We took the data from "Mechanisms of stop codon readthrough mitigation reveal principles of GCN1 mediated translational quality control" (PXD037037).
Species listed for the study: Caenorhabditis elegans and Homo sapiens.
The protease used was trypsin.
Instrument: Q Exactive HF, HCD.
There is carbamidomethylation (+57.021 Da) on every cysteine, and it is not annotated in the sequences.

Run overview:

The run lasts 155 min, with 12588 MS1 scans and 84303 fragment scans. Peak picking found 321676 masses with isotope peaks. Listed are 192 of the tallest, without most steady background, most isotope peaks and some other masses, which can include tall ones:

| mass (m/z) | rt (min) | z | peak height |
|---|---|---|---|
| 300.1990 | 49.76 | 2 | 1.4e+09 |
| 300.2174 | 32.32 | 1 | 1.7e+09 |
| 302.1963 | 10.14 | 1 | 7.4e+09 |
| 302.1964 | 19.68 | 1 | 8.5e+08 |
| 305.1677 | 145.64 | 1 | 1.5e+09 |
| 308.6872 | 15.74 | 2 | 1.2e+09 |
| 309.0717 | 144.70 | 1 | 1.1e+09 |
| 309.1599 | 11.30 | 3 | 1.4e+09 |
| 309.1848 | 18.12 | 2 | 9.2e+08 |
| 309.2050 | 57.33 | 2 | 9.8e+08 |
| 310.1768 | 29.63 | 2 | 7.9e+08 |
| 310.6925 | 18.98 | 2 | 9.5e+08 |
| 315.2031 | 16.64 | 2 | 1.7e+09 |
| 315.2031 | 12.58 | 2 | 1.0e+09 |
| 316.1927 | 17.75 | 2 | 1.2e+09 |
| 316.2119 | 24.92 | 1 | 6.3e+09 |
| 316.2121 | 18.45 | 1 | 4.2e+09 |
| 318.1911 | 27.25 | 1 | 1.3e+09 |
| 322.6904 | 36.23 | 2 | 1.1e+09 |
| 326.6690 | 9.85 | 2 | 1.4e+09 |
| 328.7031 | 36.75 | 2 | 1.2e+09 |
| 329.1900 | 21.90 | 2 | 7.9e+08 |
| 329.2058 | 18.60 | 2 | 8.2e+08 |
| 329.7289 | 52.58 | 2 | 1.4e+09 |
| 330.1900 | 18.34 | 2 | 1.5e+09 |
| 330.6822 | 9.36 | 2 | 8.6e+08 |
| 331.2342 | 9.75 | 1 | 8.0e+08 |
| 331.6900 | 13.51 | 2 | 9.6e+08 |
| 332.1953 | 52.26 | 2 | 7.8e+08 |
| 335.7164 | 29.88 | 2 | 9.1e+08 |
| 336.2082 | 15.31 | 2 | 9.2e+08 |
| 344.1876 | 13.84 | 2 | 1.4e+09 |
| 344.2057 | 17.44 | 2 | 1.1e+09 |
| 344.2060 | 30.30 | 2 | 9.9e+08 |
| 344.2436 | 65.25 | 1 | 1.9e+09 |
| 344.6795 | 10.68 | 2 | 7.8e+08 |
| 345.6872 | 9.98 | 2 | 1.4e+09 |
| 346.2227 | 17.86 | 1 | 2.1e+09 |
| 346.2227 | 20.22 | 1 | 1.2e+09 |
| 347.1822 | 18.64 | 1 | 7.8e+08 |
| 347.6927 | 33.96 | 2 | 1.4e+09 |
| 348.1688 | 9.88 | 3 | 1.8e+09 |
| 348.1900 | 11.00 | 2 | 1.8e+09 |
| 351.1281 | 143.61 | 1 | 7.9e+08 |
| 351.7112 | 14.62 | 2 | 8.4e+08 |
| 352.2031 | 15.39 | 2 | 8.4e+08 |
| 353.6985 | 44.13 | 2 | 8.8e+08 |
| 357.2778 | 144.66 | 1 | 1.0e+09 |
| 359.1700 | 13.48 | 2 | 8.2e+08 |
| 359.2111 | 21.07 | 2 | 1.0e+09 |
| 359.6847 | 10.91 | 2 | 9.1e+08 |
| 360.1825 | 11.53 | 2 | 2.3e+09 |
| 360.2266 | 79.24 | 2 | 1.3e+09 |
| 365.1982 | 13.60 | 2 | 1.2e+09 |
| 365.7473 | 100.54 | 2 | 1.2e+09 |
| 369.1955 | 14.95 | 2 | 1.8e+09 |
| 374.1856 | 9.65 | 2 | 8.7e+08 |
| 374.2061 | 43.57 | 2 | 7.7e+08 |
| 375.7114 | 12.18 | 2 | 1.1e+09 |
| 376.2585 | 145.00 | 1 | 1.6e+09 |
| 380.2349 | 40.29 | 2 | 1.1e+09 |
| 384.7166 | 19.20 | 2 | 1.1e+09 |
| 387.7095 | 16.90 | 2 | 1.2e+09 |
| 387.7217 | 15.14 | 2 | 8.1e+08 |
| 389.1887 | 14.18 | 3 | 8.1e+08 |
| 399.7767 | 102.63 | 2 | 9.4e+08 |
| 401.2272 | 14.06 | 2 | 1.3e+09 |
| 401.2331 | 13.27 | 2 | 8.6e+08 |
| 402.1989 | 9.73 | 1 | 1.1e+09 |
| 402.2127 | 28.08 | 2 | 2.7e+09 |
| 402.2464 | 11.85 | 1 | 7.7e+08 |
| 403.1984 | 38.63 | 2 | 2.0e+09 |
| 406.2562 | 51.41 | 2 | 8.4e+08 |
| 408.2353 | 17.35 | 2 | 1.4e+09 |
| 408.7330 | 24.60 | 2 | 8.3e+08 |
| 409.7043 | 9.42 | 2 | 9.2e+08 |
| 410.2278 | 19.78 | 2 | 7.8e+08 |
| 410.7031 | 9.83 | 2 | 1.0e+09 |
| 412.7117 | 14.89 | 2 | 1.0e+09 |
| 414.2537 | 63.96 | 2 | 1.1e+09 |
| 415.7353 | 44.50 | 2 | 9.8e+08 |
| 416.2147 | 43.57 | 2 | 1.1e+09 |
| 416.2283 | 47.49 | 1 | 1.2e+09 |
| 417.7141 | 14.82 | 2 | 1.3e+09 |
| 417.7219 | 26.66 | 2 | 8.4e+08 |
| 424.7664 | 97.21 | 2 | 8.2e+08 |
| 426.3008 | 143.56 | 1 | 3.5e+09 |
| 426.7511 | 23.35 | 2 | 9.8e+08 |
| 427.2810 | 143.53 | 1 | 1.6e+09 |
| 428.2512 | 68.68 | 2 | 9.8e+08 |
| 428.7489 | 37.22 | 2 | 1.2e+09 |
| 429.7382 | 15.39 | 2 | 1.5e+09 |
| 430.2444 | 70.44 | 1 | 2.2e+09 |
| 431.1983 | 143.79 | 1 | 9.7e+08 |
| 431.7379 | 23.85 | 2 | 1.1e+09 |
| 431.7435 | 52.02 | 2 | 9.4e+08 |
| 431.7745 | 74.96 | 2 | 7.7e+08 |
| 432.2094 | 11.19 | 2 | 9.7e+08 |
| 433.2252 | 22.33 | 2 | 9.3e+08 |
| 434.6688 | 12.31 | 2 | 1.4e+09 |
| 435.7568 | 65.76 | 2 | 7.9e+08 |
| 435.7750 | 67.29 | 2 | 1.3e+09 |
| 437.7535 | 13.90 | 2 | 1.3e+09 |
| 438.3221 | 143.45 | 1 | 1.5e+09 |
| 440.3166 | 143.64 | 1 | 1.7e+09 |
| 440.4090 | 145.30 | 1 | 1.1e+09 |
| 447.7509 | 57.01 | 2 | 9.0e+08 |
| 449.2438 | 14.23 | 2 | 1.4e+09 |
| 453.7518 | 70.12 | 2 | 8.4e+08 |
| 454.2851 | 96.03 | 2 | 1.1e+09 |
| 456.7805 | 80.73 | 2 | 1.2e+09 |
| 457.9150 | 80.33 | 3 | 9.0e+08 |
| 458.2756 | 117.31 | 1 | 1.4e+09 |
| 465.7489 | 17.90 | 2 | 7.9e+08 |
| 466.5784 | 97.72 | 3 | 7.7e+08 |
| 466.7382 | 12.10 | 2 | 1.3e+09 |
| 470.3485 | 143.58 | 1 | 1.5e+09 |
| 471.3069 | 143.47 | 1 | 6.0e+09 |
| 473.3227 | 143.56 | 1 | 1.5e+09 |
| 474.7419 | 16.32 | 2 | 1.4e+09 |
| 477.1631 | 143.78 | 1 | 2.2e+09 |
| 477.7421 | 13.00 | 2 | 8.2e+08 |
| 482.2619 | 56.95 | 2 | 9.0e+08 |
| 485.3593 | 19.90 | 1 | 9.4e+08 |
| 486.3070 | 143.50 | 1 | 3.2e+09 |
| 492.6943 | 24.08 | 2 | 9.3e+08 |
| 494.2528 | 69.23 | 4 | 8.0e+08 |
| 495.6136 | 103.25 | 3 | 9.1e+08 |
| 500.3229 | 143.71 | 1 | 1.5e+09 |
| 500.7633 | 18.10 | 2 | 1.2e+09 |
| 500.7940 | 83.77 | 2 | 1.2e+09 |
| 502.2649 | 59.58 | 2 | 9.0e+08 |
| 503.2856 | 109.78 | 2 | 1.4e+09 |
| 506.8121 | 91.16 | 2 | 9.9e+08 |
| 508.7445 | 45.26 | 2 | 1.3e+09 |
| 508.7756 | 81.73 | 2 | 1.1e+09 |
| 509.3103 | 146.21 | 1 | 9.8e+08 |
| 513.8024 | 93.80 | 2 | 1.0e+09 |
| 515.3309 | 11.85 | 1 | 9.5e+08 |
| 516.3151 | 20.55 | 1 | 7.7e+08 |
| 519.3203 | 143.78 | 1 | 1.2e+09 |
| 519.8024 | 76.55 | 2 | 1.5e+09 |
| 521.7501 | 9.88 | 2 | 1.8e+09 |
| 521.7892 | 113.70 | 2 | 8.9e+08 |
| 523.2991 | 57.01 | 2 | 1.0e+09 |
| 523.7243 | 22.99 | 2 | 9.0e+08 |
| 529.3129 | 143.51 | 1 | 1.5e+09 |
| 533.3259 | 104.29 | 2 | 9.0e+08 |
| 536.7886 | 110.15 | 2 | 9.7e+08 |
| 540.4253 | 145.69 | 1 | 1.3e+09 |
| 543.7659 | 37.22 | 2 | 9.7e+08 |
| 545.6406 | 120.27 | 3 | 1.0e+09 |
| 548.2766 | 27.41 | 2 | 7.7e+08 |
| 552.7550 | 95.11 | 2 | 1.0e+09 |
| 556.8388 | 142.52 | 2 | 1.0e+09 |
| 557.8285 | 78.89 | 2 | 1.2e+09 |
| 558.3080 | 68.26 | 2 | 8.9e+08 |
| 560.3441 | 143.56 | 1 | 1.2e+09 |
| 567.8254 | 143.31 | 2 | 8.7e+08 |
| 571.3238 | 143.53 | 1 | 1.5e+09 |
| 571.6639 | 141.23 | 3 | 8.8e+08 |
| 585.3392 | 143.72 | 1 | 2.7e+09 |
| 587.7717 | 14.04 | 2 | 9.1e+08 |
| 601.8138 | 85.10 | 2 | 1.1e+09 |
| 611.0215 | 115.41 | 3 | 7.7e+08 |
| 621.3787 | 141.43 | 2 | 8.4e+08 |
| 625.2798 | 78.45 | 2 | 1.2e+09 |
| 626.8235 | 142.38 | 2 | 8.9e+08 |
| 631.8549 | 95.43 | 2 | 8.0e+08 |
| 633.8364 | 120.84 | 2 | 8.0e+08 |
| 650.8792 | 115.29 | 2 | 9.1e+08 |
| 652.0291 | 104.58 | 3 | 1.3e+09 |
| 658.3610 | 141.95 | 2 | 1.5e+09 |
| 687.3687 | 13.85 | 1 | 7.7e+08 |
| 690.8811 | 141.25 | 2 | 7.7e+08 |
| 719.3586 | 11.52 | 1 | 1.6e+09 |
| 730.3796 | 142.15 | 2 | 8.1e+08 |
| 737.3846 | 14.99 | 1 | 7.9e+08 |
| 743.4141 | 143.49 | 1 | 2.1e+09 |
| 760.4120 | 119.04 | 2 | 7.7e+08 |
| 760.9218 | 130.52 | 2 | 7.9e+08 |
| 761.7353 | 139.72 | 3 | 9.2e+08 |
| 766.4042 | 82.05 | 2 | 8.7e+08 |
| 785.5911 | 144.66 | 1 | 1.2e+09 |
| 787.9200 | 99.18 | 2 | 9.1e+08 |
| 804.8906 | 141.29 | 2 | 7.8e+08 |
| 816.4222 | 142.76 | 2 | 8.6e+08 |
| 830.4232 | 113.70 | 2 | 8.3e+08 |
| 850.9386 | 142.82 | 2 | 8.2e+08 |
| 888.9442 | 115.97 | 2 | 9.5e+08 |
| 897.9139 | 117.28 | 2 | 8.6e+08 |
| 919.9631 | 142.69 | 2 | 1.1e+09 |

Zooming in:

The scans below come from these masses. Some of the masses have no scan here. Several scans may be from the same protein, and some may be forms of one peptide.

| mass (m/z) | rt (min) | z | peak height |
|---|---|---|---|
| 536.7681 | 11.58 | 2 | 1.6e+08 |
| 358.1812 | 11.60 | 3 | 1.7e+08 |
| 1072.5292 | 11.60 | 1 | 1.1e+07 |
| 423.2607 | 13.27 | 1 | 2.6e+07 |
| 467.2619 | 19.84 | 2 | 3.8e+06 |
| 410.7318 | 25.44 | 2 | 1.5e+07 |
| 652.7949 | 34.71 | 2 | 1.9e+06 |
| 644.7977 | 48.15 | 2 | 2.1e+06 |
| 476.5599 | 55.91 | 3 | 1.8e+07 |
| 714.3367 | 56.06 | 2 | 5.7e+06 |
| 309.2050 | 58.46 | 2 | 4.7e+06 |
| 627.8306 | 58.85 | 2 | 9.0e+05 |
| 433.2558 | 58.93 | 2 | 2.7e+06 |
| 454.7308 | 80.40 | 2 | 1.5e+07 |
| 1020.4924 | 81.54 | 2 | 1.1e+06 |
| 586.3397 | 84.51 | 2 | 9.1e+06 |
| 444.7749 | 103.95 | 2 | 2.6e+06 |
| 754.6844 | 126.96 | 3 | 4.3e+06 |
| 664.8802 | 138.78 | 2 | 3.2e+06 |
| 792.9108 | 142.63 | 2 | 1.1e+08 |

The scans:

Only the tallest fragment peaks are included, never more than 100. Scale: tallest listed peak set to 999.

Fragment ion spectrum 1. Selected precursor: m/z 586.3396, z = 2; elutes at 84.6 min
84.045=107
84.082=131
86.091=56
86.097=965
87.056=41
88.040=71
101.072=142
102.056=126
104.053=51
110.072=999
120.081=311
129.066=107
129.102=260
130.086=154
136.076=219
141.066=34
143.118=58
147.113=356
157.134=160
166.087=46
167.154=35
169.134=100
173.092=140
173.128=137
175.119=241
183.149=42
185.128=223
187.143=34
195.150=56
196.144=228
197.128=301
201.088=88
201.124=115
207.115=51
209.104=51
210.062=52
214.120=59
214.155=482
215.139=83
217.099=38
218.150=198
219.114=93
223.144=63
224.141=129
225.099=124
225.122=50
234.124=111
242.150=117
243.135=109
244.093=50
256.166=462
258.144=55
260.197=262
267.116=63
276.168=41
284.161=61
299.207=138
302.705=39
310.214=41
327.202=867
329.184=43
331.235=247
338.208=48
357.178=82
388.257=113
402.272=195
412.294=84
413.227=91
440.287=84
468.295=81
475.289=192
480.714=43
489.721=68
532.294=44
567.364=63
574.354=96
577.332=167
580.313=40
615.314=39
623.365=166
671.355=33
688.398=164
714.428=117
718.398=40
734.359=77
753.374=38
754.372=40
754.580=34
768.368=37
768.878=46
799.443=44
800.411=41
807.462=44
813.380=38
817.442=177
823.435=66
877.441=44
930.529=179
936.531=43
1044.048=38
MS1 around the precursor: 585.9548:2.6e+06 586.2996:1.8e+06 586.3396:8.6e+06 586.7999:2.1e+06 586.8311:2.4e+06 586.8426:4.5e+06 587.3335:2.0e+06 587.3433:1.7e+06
Top candidate: QILENVSGIAK - 99%
Ion assignments:
ion	m/z
imm L/I	86.097
a2+	214.155
y1+	147.113
y1-H2O+	129.102
y3+	331.235
y2+	218.150
y5+	475.289
y9+	930.529
y8+	817.442
prec-H2O++	577.332
y7+	688.398
y1-NH3+	130.086
a1+	101.072
imm K-NH3	84.082
b2-H2O+	224.141
imm E	102.056
b2+	242.150
y2-NH3+	201.124
y4+	388.257
imm E-H2O	84.045
y6+	574.354
internal LEN	357.178
b8-H2O+	823.435
internal SGI	258.144
b2-NH3+	225.122
b3-NH3+	338.208
internal SGIA	329.184
imm N	87.056
y8-NH3+	800.411
b5-H2O+	580.313

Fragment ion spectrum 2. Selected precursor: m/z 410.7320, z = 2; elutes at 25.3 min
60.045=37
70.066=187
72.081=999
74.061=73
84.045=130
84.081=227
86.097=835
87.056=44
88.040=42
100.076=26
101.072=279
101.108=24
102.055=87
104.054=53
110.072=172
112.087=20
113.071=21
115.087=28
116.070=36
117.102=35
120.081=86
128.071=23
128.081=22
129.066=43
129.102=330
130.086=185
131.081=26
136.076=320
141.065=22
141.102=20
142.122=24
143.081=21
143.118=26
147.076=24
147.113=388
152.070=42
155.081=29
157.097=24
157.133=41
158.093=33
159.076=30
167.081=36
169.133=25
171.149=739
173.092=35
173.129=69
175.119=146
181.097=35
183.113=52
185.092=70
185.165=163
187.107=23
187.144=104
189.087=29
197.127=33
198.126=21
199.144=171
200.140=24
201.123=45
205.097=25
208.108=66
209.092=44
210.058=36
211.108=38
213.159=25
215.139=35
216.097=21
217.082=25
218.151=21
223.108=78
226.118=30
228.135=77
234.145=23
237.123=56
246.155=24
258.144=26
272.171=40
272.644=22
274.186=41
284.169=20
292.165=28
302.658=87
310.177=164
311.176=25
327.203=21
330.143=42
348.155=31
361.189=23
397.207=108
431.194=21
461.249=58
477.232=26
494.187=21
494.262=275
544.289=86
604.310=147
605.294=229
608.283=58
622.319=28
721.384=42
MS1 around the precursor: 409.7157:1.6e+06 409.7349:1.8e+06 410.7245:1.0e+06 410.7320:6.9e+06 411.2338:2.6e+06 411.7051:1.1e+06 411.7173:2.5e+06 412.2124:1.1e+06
Top candidate: VVQPSYK - 99%
Ion assignments:
ion	m/z
imm V	72.081
a2+	171.149
y1+	147.113
y1-H2O+	129.102
imm Y	136.076
imm Q	101.072
y4+	494.262
y5-NH3+	605.294
imm K-NH3	84.081
imm P	70.066
y1-NH3+	130.086
b2+	199.144
y2+	310.177
y5-H2O+	604.310
imm Q-NH3	84.045
y3+	397.207
y5-H2O++	302.658
internal VQ	228.135
internal PS	185.092
y6+	721.384
internal PSY-H2O	330.143
imm S	60.045
internal PS-H2O	167.081
internal PSY	348.155
internal QP	226.118
y2-H2O+	292.165
y5+	622.319
y4-NH3+	477.232
imm K	101.108
internal PS-CO	157.097
internal VQ-CO	200.140
b3+	327.203
internal QP-CO	198.126

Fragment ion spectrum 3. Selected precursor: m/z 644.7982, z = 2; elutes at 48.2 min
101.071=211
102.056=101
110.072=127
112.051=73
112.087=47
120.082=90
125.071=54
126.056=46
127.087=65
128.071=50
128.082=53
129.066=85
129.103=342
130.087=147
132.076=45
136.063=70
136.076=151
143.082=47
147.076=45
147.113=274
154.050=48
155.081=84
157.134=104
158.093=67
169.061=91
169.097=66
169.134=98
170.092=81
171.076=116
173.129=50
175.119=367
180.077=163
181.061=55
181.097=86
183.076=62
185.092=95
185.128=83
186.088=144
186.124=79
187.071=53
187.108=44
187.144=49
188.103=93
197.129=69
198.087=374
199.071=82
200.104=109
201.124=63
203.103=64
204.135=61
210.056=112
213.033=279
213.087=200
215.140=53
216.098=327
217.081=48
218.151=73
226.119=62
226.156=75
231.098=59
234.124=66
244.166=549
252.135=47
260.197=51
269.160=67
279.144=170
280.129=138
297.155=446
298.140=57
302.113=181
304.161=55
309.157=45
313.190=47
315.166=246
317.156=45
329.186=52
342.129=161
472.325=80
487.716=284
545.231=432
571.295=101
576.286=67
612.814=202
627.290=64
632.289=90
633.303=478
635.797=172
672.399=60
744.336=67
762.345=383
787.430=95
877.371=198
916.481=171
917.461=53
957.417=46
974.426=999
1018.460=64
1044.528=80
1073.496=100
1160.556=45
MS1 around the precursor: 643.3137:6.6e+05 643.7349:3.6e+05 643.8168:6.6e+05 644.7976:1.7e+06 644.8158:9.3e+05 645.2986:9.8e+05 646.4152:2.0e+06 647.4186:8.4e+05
Top candidate: QSVPDEPMTER - 99%
Ion assignments:
ion	m/z
y8+	974.426
y5+	633.303
b3-H2O+	297.155
y6+	762.345
b2-H2O+	198.087
y1+	175.119
b2+	216.098
y8++	487.716
b3+	315.166
a1+	101.071
y7+	877.371
prec-H2O++	635.797
internal PDE	342.129
imm E	102.056
y9+	1073.496
a2+	188.103
b2-NH3+	199.071
y1-NH3+	158.093
y6-H2O+	744.336
b3-NH3+	298.140
y2+	304.161
imm R-NH3	112.087
y5++	317.156
Likely interfering peptide: M[Oxidation]PQEDEAVVVR [z=2] - y4+ 472.325, y6+ 672.399, y7+ 787.430, y9+ 1044.528

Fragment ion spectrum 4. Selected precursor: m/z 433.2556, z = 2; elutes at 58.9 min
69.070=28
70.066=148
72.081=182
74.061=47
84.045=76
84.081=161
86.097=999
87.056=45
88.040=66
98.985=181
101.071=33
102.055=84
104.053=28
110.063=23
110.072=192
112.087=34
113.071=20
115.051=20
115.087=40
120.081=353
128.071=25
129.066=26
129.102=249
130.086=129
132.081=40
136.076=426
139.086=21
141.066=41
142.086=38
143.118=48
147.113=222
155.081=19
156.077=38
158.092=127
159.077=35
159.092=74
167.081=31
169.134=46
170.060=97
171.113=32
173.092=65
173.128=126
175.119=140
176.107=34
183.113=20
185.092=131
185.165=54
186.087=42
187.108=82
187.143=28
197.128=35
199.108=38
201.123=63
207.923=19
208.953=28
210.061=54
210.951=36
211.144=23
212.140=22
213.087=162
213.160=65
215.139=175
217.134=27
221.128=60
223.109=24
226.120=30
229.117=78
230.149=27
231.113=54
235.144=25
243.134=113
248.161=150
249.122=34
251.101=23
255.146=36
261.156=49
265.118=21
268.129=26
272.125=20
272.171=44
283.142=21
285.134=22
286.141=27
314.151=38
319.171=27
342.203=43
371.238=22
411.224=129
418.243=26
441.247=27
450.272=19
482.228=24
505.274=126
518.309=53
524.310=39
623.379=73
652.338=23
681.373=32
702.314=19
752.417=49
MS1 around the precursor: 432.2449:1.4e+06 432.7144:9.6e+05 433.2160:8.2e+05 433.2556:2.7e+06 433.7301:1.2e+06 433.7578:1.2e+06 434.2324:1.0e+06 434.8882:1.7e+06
Top candidate: IEVIYTK - 95%
Ion assignments:
ion	m/z
imm L/I	86.097
imm Y	136.076
y1-H2O+	129.102
y1+	147.113
imm V	72.081
a2+	215.139
imm K-NH3	84.081
y2+	248.161
y1-NH3+	130.086
y3+	411.224
b2+	243.134
imm E	102.055
imm E-H2O	84.045
y5+	623.379
y6+	752.417
imm T	74.061
b3+	342.203
y4+	524.310
y2-H2O+	230.149

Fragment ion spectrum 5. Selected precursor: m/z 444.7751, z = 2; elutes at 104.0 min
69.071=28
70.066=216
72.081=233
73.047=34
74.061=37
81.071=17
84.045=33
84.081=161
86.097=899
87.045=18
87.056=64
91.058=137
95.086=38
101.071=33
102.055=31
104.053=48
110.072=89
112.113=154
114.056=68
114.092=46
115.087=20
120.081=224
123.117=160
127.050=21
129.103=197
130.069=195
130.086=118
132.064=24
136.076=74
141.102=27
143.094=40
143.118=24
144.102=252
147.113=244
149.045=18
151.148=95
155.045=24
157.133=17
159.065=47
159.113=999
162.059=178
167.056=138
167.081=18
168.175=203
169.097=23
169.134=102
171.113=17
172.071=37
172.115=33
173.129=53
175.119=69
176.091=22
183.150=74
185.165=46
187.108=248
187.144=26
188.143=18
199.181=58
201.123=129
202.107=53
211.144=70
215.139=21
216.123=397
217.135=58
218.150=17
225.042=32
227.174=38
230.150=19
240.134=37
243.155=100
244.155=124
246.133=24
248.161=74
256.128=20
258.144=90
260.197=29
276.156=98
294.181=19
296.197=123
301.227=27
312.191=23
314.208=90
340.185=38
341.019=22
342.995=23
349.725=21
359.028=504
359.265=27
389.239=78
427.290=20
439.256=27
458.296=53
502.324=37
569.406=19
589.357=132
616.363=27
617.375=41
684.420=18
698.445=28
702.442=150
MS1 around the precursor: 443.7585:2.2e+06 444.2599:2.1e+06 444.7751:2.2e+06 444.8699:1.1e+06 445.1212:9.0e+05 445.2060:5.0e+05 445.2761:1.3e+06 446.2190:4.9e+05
Top candidate: SVISLLEK - 99%
Ion assignments:
ion	m/z
a2+	159.113
imm L/I	86.097
b2+	187.108
y1+	147.113
imm V	72.081
y1-H2O+	129.103
imm K-NH3	84.081
y6+	702.442
y5+	589.357
internal ISL-H2O	296.197
y1-NH3+	130.086
y4-NH3++	243.155
y2+	276.156
internal ISL	314.208
y2-H2O+	258.144
y3+	389.239
y4+	502.324
imm E-H2O	84.045
imm E	102.055
b2-H2O+	169.097
internal ISLL	427.290

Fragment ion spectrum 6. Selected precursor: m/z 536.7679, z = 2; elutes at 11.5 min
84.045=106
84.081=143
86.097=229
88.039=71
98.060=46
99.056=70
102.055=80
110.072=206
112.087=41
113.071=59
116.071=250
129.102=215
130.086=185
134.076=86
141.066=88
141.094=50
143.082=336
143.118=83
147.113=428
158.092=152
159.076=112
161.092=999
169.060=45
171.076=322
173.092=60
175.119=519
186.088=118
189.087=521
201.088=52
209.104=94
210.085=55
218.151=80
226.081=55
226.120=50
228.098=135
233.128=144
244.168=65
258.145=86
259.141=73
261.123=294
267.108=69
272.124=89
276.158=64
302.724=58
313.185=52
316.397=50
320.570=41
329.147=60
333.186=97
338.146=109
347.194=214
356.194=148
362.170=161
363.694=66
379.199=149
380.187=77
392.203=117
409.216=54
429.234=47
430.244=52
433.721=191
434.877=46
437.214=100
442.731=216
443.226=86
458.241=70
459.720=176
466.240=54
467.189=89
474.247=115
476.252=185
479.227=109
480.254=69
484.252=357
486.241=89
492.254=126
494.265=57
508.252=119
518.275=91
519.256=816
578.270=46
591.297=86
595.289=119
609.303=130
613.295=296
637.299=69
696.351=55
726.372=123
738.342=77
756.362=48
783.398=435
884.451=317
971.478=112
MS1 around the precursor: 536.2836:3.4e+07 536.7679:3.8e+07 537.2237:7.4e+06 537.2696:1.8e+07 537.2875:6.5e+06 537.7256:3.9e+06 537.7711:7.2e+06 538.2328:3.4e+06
Top candidate: TSTGIEHAEK - 99%
Ion assignments:
ion	m/z
a2+	161.092
b2+	189.087
y7+	783.398
y1+	147.113
y4+	484.252
b2-H2O+	171.076
y8+	884.451
y5+	613.295
imm L/I	86.097
y8++	442.731
y1-H2O+	129.102
y3+	347.194
imm H	110.072
y8-H2O++	433.721
y1-NH3+	130.086
imm K-NH3	84.081
y6+	726.372
y5-H2O+	595.289
y7++	392.203
y9+	971.478
internal TG	159.076
internal EHA	338.146
imm E-H2O	84.045
internal GIEH	437.214
internal HA	209.104
internal EHAE	467.189
y9++	486.241
b3-H2O+	272.124
internal TG-H2O	141.066
y2-H2O+	258.145
imm E	102.055
internal EH	267.108
y6++	363.694
y2+	276.158
b4-H2O+	329.147
internal AE-CO	173.092
y4-H2O+	466.240
internal AE	201.088

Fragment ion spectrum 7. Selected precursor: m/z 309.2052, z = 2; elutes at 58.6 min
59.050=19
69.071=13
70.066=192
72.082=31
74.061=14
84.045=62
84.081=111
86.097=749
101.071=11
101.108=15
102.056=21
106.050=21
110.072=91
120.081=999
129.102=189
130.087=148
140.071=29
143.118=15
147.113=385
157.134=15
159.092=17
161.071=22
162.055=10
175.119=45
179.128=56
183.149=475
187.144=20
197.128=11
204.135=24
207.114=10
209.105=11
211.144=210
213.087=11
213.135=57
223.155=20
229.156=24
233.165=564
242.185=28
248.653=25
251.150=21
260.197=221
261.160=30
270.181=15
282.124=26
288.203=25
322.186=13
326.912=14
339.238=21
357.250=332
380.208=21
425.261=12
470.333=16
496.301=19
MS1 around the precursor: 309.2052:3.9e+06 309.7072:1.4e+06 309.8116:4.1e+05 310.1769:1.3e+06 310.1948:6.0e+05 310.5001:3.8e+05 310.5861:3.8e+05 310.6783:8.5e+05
Top candidate: no peptide assigned

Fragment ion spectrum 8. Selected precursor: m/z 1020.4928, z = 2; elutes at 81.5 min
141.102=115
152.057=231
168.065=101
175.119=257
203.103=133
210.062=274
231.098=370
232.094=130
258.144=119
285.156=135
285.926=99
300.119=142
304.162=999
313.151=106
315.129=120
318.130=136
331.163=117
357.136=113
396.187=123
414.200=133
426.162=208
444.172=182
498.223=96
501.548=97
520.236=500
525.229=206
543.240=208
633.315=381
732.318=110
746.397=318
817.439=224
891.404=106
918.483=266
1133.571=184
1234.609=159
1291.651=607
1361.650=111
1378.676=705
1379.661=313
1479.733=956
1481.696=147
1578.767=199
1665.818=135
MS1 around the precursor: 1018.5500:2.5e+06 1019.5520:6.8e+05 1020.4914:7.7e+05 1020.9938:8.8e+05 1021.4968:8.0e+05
Top candidate: TESGSVTSGTNTTALITDER - 99%
Ion assignments:
ion	m/z
y2+	304.162
y14+	1479.733
y13+	1378.676
y12+	1291.651
y4+	520.236
y5+	633.315
b2+	231.098
y6+	746.397
y8+	918.483
y1+	175.119
y7+	817.439
b6-H2O+	543.240
y15+	1578.767
y10+	1133.571
b5-H2O+	444.172
y11+	1234.609
b3-H2O+	300.119
b3+	318.130
y16+	1665.818
a2+	203.103
internal SGS	232.094
internal SGSV	331.163
b4-H2O+	357.136
y13-NH3+	1361.650

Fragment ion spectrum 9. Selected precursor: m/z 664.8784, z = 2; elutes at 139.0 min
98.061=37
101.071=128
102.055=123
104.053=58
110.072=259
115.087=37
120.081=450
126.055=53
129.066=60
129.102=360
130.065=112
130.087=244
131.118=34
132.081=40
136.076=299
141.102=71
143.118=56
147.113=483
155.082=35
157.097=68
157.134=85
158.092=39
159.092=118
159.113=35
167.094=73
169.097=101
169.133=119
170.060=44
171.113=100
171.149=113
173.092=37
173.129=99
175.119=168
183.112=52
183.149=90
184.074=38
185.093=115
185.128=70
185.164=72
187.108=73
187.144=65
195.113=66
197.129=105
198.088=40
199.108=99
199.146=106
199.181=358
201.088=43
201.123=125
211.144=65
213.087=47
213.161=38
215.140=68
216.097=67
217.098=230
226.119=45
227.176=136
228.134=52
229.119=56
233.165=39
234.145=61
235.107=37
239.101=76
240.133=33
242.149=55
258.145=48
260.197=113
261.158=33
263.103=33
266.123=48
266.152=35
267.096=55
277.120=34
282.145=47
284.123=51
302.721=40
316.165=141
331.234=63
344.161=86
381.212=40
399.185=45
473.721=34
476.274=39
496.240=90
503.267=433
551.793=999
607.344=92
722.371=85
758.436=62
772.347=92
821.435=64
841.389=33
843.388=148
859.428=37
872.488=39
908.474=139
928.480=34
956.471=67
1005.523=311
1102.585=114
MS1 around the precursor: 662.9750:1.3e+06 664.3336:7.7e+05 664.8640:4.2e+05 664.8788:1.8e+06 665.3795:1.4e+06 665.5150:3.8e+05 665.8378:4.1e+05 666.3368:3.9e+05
Top candidate: LLPPSVDFEALK - 99%
Ion assignments:
ion	m/z
y10++	551.793
y1+	147.113
imm F	120.081
y9++	503.267
y1-H2O+	129.102
a2+	199.181
y9+	1005.523
y1-NH3+	130.087
y8+	908.474
b2+	227.176
imm E	102.055
y10+	1102.585
y2+	260.197
y5+	607.344
internal PPSVD	496.240
y6+	722.371
y7+	821.435
y3+	331.234
internal PPS	282.145
internal PSVD	399.185
internal PPSV	381.212

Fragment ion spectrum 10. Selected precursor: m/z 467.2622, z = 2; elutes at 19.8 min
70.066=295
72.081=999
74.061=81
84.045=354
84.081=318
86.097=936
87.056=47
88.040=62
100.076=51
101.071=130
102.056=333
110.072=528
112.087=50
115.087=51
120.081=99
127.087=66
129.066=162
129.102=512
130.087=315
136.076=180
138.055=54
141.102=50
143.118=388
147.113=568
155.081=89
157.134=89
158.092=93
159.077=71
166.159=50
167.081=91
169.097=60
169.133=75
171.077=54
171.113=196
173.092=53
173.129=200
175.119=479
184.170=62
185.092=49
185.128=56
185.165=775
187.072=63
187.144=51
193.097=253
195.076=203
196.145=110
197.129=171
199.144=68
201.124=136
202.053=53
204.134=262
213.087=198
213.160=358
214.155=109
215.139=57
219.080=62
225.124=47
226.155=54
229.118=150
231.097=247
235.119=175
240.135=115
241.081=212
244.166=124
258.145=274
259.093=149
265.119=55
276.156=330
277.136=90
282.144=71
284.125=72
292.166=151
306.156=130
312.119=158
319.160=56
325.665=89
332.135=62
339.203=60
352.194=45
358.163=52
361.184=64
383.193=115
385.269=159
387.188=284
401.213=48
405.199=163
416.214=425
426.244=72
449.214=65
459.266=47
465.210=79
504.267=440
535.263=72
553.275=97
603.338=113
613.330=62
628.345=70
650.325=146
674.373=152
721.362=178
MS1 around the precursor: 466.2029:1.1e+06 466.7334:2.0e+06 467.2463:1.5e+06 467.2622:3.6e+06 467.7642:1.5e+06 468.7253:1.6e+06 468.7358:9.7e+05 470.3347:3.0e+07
Top candidate: VIAPHPDGK - 99%
Ion assignments:
ion	m/z
imm V	72.081
imm L/I	86.097
a2+	185.165
y1+	147.113
imm H	110.072
y1-H2O+	129.102
y4+	416.214
b2+	213.160
imm K-NH3	84.081
y1-NH3+	130.087
imm P	70.066
y2+	204.134
y7+	721.362
y6+	650.325
internal APH	306.156
y5+	553.275
y5++	277.136
y6++	325.665
y5-H2O+	535.263
y7++	361.184
imm D	88.040
y3+	319.160
Likely interfering peptide: EEAVVEEK [z=2] - b2+ 259.093, y2+ 276.156, y3+ 405.199, y4+ 504.267, y5+ 603.338, y6+ 674.373

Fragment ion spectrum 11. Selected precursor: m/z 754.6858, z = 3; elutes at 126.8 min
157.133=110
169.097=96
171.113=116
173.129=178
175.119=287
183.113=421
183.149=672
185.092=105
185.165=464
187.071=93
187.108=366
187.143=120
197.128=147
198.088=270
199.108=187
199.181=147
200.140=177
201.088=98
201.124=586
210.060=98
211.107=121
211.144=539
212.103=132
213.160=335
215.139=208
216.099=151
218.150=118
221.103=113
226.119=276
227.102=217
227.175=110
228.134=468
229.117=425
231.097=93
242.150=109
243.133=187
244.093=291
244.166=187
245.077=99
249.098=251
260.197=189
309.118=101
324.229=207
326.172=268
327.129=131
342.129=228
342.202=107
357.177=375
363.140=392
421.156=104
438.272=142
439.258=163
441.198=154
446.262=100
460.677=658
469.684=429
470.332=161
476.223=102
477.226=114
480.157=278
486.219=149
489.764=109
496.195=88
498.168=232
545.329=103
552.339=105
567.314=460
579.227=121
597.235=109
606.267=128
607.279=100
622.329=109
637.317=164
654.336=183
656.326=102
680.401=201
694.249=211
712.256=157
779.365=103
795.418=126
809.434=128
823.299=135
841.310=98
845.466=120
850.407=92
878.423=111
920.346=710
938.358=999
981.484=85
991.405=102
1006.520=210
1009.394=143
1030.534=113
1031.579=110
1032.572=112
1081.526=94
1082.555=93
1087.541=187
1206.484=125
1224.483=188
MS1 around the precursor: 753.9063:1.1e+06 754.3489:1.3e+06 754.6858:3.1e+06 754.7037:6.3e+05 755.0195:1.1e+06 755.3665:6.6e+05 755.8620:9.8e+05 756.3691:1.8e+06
Top candidate: not identified

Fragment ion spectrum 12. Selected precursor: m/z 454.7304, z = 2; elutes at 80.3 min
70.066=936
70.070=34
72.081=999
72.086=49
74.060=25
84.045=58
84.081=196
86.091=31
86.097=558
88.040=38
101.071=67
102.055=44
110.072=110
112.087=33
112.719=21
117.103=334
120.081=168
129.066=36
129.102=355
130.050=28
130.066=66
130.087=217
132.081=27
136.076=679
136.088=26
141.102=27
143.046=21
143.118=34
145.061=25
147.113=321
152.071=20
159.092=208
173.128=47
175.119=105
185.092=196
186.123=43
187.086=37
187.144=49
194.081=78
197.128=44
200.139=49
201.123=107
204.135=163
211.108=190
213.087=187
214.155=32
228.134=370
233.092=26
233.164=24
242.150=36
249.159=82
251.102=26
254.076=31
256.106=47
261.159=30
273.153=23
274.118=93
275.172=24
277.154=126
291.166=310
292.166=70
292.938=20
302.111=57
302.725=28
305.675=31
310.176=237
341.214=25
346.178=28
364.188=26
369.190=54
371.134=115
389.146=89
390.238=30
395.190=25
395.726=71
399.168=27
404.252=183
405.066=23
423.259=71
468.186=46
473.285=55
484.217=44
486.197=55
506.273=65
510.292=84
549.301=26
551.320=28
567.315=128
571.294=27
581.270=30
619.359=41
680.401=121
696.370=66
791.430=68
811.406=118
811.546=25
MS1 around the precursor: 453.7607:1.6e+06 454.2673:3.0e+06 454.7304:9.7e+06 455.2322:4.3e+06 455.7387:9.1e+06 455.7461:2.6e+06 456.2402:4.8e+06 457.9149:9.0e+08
Top candidate: PDWSLYK - 99%
Ion assignments:
ion	m/z
imm P	70.066
imm Y	136.076
imm L/I	86.097
y1-H2O+	129.102
y1+	147.113
y2+	310.176
y1-NH3+	130.087
imm W	159.092
imm K-NH3	84.081
a2+	185.092
b2+	213.087
y6+	811.406
internal DWS-H2O	371.134
internal DWS	389.146
y4+	510.292
y3+	423.259
y2-H2O+	292.166
y5+	696.370
b4+	486.197
b4-H2O+	468.186
imm D	88.040
b5-H2O+	581.270
internal SLY-H2O	346.178
b3+	399.168
internal SLY	364.188

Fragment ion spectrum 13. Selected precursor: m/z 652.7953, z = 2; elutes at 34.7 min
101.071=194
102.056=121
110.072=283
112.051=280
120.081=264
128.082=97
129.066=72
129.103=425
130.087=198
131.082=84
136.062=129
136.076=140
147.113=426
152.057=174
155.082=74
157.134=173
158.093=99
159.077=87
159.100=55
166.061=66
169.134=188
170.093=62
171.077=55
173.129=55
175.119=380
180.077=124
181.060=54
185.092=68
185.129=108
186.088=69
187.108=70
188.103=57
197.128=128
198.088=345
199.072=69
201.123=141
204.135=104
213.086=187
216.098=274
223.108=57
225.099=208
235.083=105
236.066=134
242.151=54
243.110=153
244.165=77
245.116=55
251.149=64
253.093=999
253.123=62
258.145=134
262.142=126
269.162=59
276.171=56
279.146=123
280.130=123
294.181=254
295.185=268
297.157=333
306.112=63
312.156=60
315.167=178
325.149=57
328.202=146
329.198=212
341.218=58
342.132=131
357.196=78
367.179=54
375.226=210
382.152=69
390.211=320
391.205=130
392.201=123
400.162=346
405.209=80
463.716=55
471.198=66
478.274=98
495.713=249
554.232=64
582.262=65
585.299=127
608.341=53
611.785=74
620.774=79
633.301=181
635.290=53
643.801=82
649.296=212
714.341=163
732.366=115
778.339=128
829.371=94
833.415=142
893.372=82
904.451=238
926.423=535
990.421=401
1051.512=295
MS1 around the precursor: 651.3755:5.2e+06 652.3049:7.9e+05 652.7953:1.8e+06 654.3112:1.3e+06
Against scan 3, the neutral mass is about 15.99 Da heavier. Shared peaks include scan 3's b2+, b3+ and y1+. Moved by the same mass, divided by the ion's charge: that scan's y5+ to 649.296, y5++ to 325.149, y6+ to 778.339, y7+ to 893.372, y8+ to 990.421.
Top candidate: QSVPDEPM[Oxidation]TER - 99%
Ion assignments:
ion	m/z
y8-CH4SO+	926.423
y8+	990.421
y1+	175.119
b2-H2O+	198.088
b3-H2O+	297.157
b2+	216.098
y8++	495.713
y5+	649.296
a1+	101.071
b3+	315.167
y6-CH4SO+	714.341
internal PDE	342.132
y6+	778.339
y5-CH4SO+	585.299
imm E	102.056
y1-NH3+	158.093
y7-CH4SO+	829.371
y7+	893.372
y3+	405.209
b2-NH3+	199.072
internal VPD	312.156
a2+	188.103
y5++	325.149
y8-CH4SO++	463.716

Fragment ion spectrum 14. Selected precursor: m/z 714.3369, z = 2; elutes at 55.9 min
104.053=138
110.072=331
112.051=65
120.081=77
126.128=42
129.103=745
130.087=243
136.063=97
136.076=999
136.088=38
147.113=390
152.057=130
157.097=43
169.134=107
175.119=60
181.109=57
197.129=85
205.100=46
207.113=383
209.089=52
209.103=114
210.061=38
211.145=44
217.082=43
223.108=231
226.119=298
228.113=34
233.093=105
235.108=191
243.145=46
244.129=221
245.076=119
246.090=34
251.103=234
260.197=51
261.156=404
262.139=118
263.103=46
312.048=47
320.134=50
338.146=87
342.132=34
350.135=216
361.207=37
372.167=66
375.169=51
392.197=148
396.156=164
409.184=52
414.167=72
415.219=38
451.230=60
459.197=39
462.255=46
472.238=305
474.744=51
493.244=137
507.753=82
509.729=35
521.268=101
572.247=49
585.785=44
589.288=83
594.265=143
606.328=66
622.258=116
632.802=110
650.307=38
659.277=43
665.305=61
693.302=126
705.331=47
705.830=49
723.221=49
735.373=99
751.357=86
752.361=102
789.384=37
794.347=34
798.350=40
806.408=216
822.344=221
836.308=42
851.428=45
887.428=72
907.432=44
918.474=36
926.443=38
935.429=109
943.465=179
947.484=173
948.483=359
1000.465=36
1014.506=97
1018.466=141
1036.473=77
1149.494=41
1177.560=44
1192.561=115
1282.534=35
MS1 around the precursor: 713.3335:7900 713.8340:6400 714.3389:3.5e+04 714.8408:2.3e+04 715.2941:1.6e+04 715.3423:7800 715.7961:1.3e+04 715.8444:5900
Top candidate: YSYAHAEITMNK - 99%
Ion assignments:
ion	m/z
imm Y	136.076
y1-H2O+	129.103
y2+	261.156
y1+	147.113
internal YA-CO	207.113
imm H	110.072
y8++	472.238
y1-NH3+	130.087
b2+	251.103
a2+	223.108
b7+	822.344
y2-NH3+	244.129
y7+	806.408
internal YA	235.108
y8+	943.465
b3-H2O+	396.156
y3+	392.197
a5+	594.265
b9-H2O+	1018.466
imm M	104.053
y4+	493.244
b6+	693.302
b5+	622.258
internal AH	209.103
y11++	632.802
b8+	935.429
b2-H2O+	233.093
y6+	735.373
y9+	1014.506
b6-H2O++	338.146
y10++	589.288
y9++	507.753
b9+	1036.473
b3+	414.167
y5+	606.328
internal YAH	372.167
a6+	665.305
internal HAEI	451.230
internal AH-CO	181.109
internal AHAE	409.184
y3-NH3+	375.169
prec-NH3++	705.830
prec-H2O++	705.331
y2-H2O+	243.145
a8+	907.432
y10+	1177.560
b10-H2O+	1149.494
internal SYAH	459.197
y8-NH3+	926.443
internal AEIT	415.219
y7-NH3+	789.384
a7+	794.347
internal MN	246.090

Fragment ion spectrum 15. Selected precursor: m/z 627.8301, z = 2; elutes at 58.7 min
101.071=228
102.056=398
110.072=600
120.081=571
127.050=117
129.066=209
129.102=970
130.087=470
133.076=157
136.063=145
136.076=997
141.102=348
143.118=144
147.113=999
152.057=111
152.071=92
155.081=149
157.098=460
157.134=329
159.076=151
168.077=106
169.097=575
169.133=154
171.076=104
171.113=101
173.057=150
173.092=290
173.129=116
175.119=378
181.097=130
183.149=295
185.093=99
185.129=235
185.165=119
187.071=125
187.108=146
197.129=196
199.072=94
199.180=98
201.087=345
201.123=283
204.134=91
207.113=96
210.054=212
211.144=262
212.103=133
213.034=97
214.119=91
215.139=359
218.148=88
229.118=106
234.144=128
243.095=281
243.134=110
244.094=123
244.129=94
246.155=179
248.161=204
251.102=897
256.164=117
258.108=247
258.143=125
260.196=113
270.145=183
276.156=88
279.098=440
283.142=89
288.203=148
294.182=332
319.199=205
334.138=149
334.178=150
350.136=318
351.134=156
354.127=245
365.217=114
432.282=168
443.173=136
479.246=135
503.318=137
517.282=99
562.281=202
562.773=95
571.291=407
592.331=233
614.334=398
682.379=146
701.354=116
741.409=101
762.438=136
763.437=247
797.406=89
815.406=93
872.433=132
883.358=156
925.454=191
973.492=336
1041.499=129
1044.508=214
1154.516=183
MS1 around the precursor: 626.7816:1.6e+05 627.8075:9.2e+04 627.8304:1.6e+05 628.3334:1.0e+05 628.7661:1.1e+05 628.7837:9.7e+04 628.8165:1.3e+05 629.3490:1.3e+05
Top candidate: IPATGNSPPCLK - 99%
Ion assignments:
ion	m/z
y1+	147.113
y1-H2O+	129.102
y1-NH3+	130.087
y11++	571.291
y5+	614.334
y9+	973.492
a2+	183.149
b2+	211.144
y10+	1044.508
y11-H2O++	562.281
y8+	872.433
y6+	701.354
b4-H2O+	365.217
y2+	260.196
y4+	517.282
y11-NH3++	562.773
y7+	815.406
y7-H2O+	797.406

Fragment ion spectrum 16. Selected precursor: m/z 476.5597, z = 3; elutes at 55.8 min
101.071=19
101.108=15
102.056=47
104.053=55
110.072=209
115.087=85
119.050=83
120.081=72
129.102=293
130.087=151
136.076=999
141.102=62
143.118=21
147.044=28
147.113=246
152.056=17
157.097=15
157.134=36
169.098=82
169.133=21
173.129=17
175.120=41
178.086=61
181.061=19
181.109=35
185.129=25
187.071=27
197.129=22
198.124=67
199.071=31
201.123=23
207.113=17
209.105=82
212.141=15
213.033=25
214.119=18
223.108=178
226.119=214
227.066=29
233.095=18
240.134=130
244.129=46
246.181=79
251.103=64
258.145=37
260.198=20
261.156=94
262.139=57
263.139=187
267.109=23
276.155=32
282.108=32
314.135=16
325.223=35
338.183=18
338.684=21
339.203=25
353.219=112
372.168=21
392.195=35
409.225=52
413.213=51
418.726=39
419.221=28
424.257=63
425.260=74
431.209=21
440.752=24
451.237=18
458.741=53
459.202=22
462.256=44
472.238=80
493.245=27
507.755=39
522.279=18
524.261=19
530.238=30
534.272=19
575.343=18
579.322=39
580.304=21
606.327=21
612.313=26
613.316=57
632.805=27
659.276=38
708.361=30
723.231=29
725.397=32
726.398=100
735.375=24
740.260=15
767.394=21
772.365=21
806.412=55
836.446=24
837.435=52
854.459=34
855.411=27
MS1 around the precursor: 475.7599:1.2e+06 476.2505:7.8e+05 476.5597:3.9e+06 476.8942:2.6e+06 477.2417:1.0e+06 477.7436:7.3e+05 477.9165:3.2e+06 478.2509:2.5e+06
The same neutral mass as scan 14, in a different charge state and at about the same time. Shared peaks include that scan's y3+, y4+, y5+, y6+, y7+, y8++, y9++ and y11++.
Top candidate: YSYAHAEITMNK - 99%
Ion assignments:
ion	m/z
imm Y	136.076
y1-H2O+	129.102
y1+	147.113
imm H	110.072
a2+	223.108
y1-NH3+	130.087
y2+	261.156
y8++	472.238
b2+	251.103
y7+	806.412
imm M	104.053
imm E	102.056
y2-NH3+	244.129
y9++	507.755
y3+	392.195
y4+	493.245
y11++	632.805
y6+	735.375
internal SYAH	459.202
internal YAH	372.168
y5+	606.327
b2-H2O+	233.095
imm K	101.108

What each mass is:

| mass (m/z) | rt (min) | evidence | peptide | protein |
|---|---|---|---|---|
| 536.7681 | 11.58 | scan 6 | TSTGIEHAEK | nduv-3 |
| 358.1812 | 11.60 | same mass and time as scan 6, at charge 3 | TSTGIEHAEK | nduv-3 |
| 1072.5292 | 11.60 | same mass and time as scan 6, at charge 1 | TSTGIEHAEK | nduv-3 |
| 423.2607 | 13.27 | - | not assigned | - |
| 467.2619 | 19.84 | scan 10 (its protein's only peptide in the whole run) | VIAPHPDGK | smr-1 (rests on one peptide) |
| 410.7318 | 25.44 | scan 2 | VVQPSYK | nduv-3 |
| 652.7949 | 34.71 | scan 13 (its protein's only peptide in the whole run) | QSVPDEPM[Oxidation]TER | aph-1 (rests on one peptide) |
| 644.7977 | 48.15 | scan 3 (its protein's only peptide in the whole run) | QSVPDEPMTER | aph-1 (rests on one peptide) |
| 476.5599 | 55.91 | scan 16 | YSYAHAEITMNK | nduv-3 |
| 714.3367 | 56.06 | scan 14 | YSYAHAEITMNK | nduv-3 |
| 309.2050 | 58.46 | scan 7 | not assigned | - |
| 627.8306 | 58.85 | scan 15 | IPATGNSPPCLK | unc-68 |
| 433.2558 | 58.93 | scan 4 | IEVIYTK | wht-2 |
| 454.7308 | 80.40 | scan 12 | PDWSLYK | nduv-3 |
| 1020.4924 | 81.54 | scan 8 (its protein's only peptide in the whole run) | TESGSVTSGTNTTALITDER | C53C11.2 (rests on one peptide) |
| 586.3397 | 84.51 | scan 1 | QILENVSGIAK | wht-2 |
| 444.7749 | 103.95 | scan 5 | SVISLLEK | unc-68 |
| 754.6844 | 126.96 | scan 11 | not assigned | - |
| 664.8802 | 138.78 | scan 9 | LLPPSVDFEALK | unc-68 |
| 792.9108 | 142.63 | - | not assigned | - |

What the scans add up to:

- Scans 1 and 4: 2 peptides of ABC transporter domain-containing protein (wht-2, P90746). These scans cover residues 49-59 and 300-306 of its 610 residues.
- Scans 2, 6, 12, 14 and 16: 4 peptides of NADH dehydrogenase [ubiquinone] flavoprotein 3, mitochondrial (nduv-3, Q95XG6). These scans cover residues 19-28, 37-43, 53-64 and 67-73 of its 83 residues.
- Scans 5, 9 and 15: 3 peptides of Ryanodine receptor (unc-68, A0A2C9C3E8). These scans cover residues 594-601, 1267-1278 and 1912-1923 of its 5202 residues.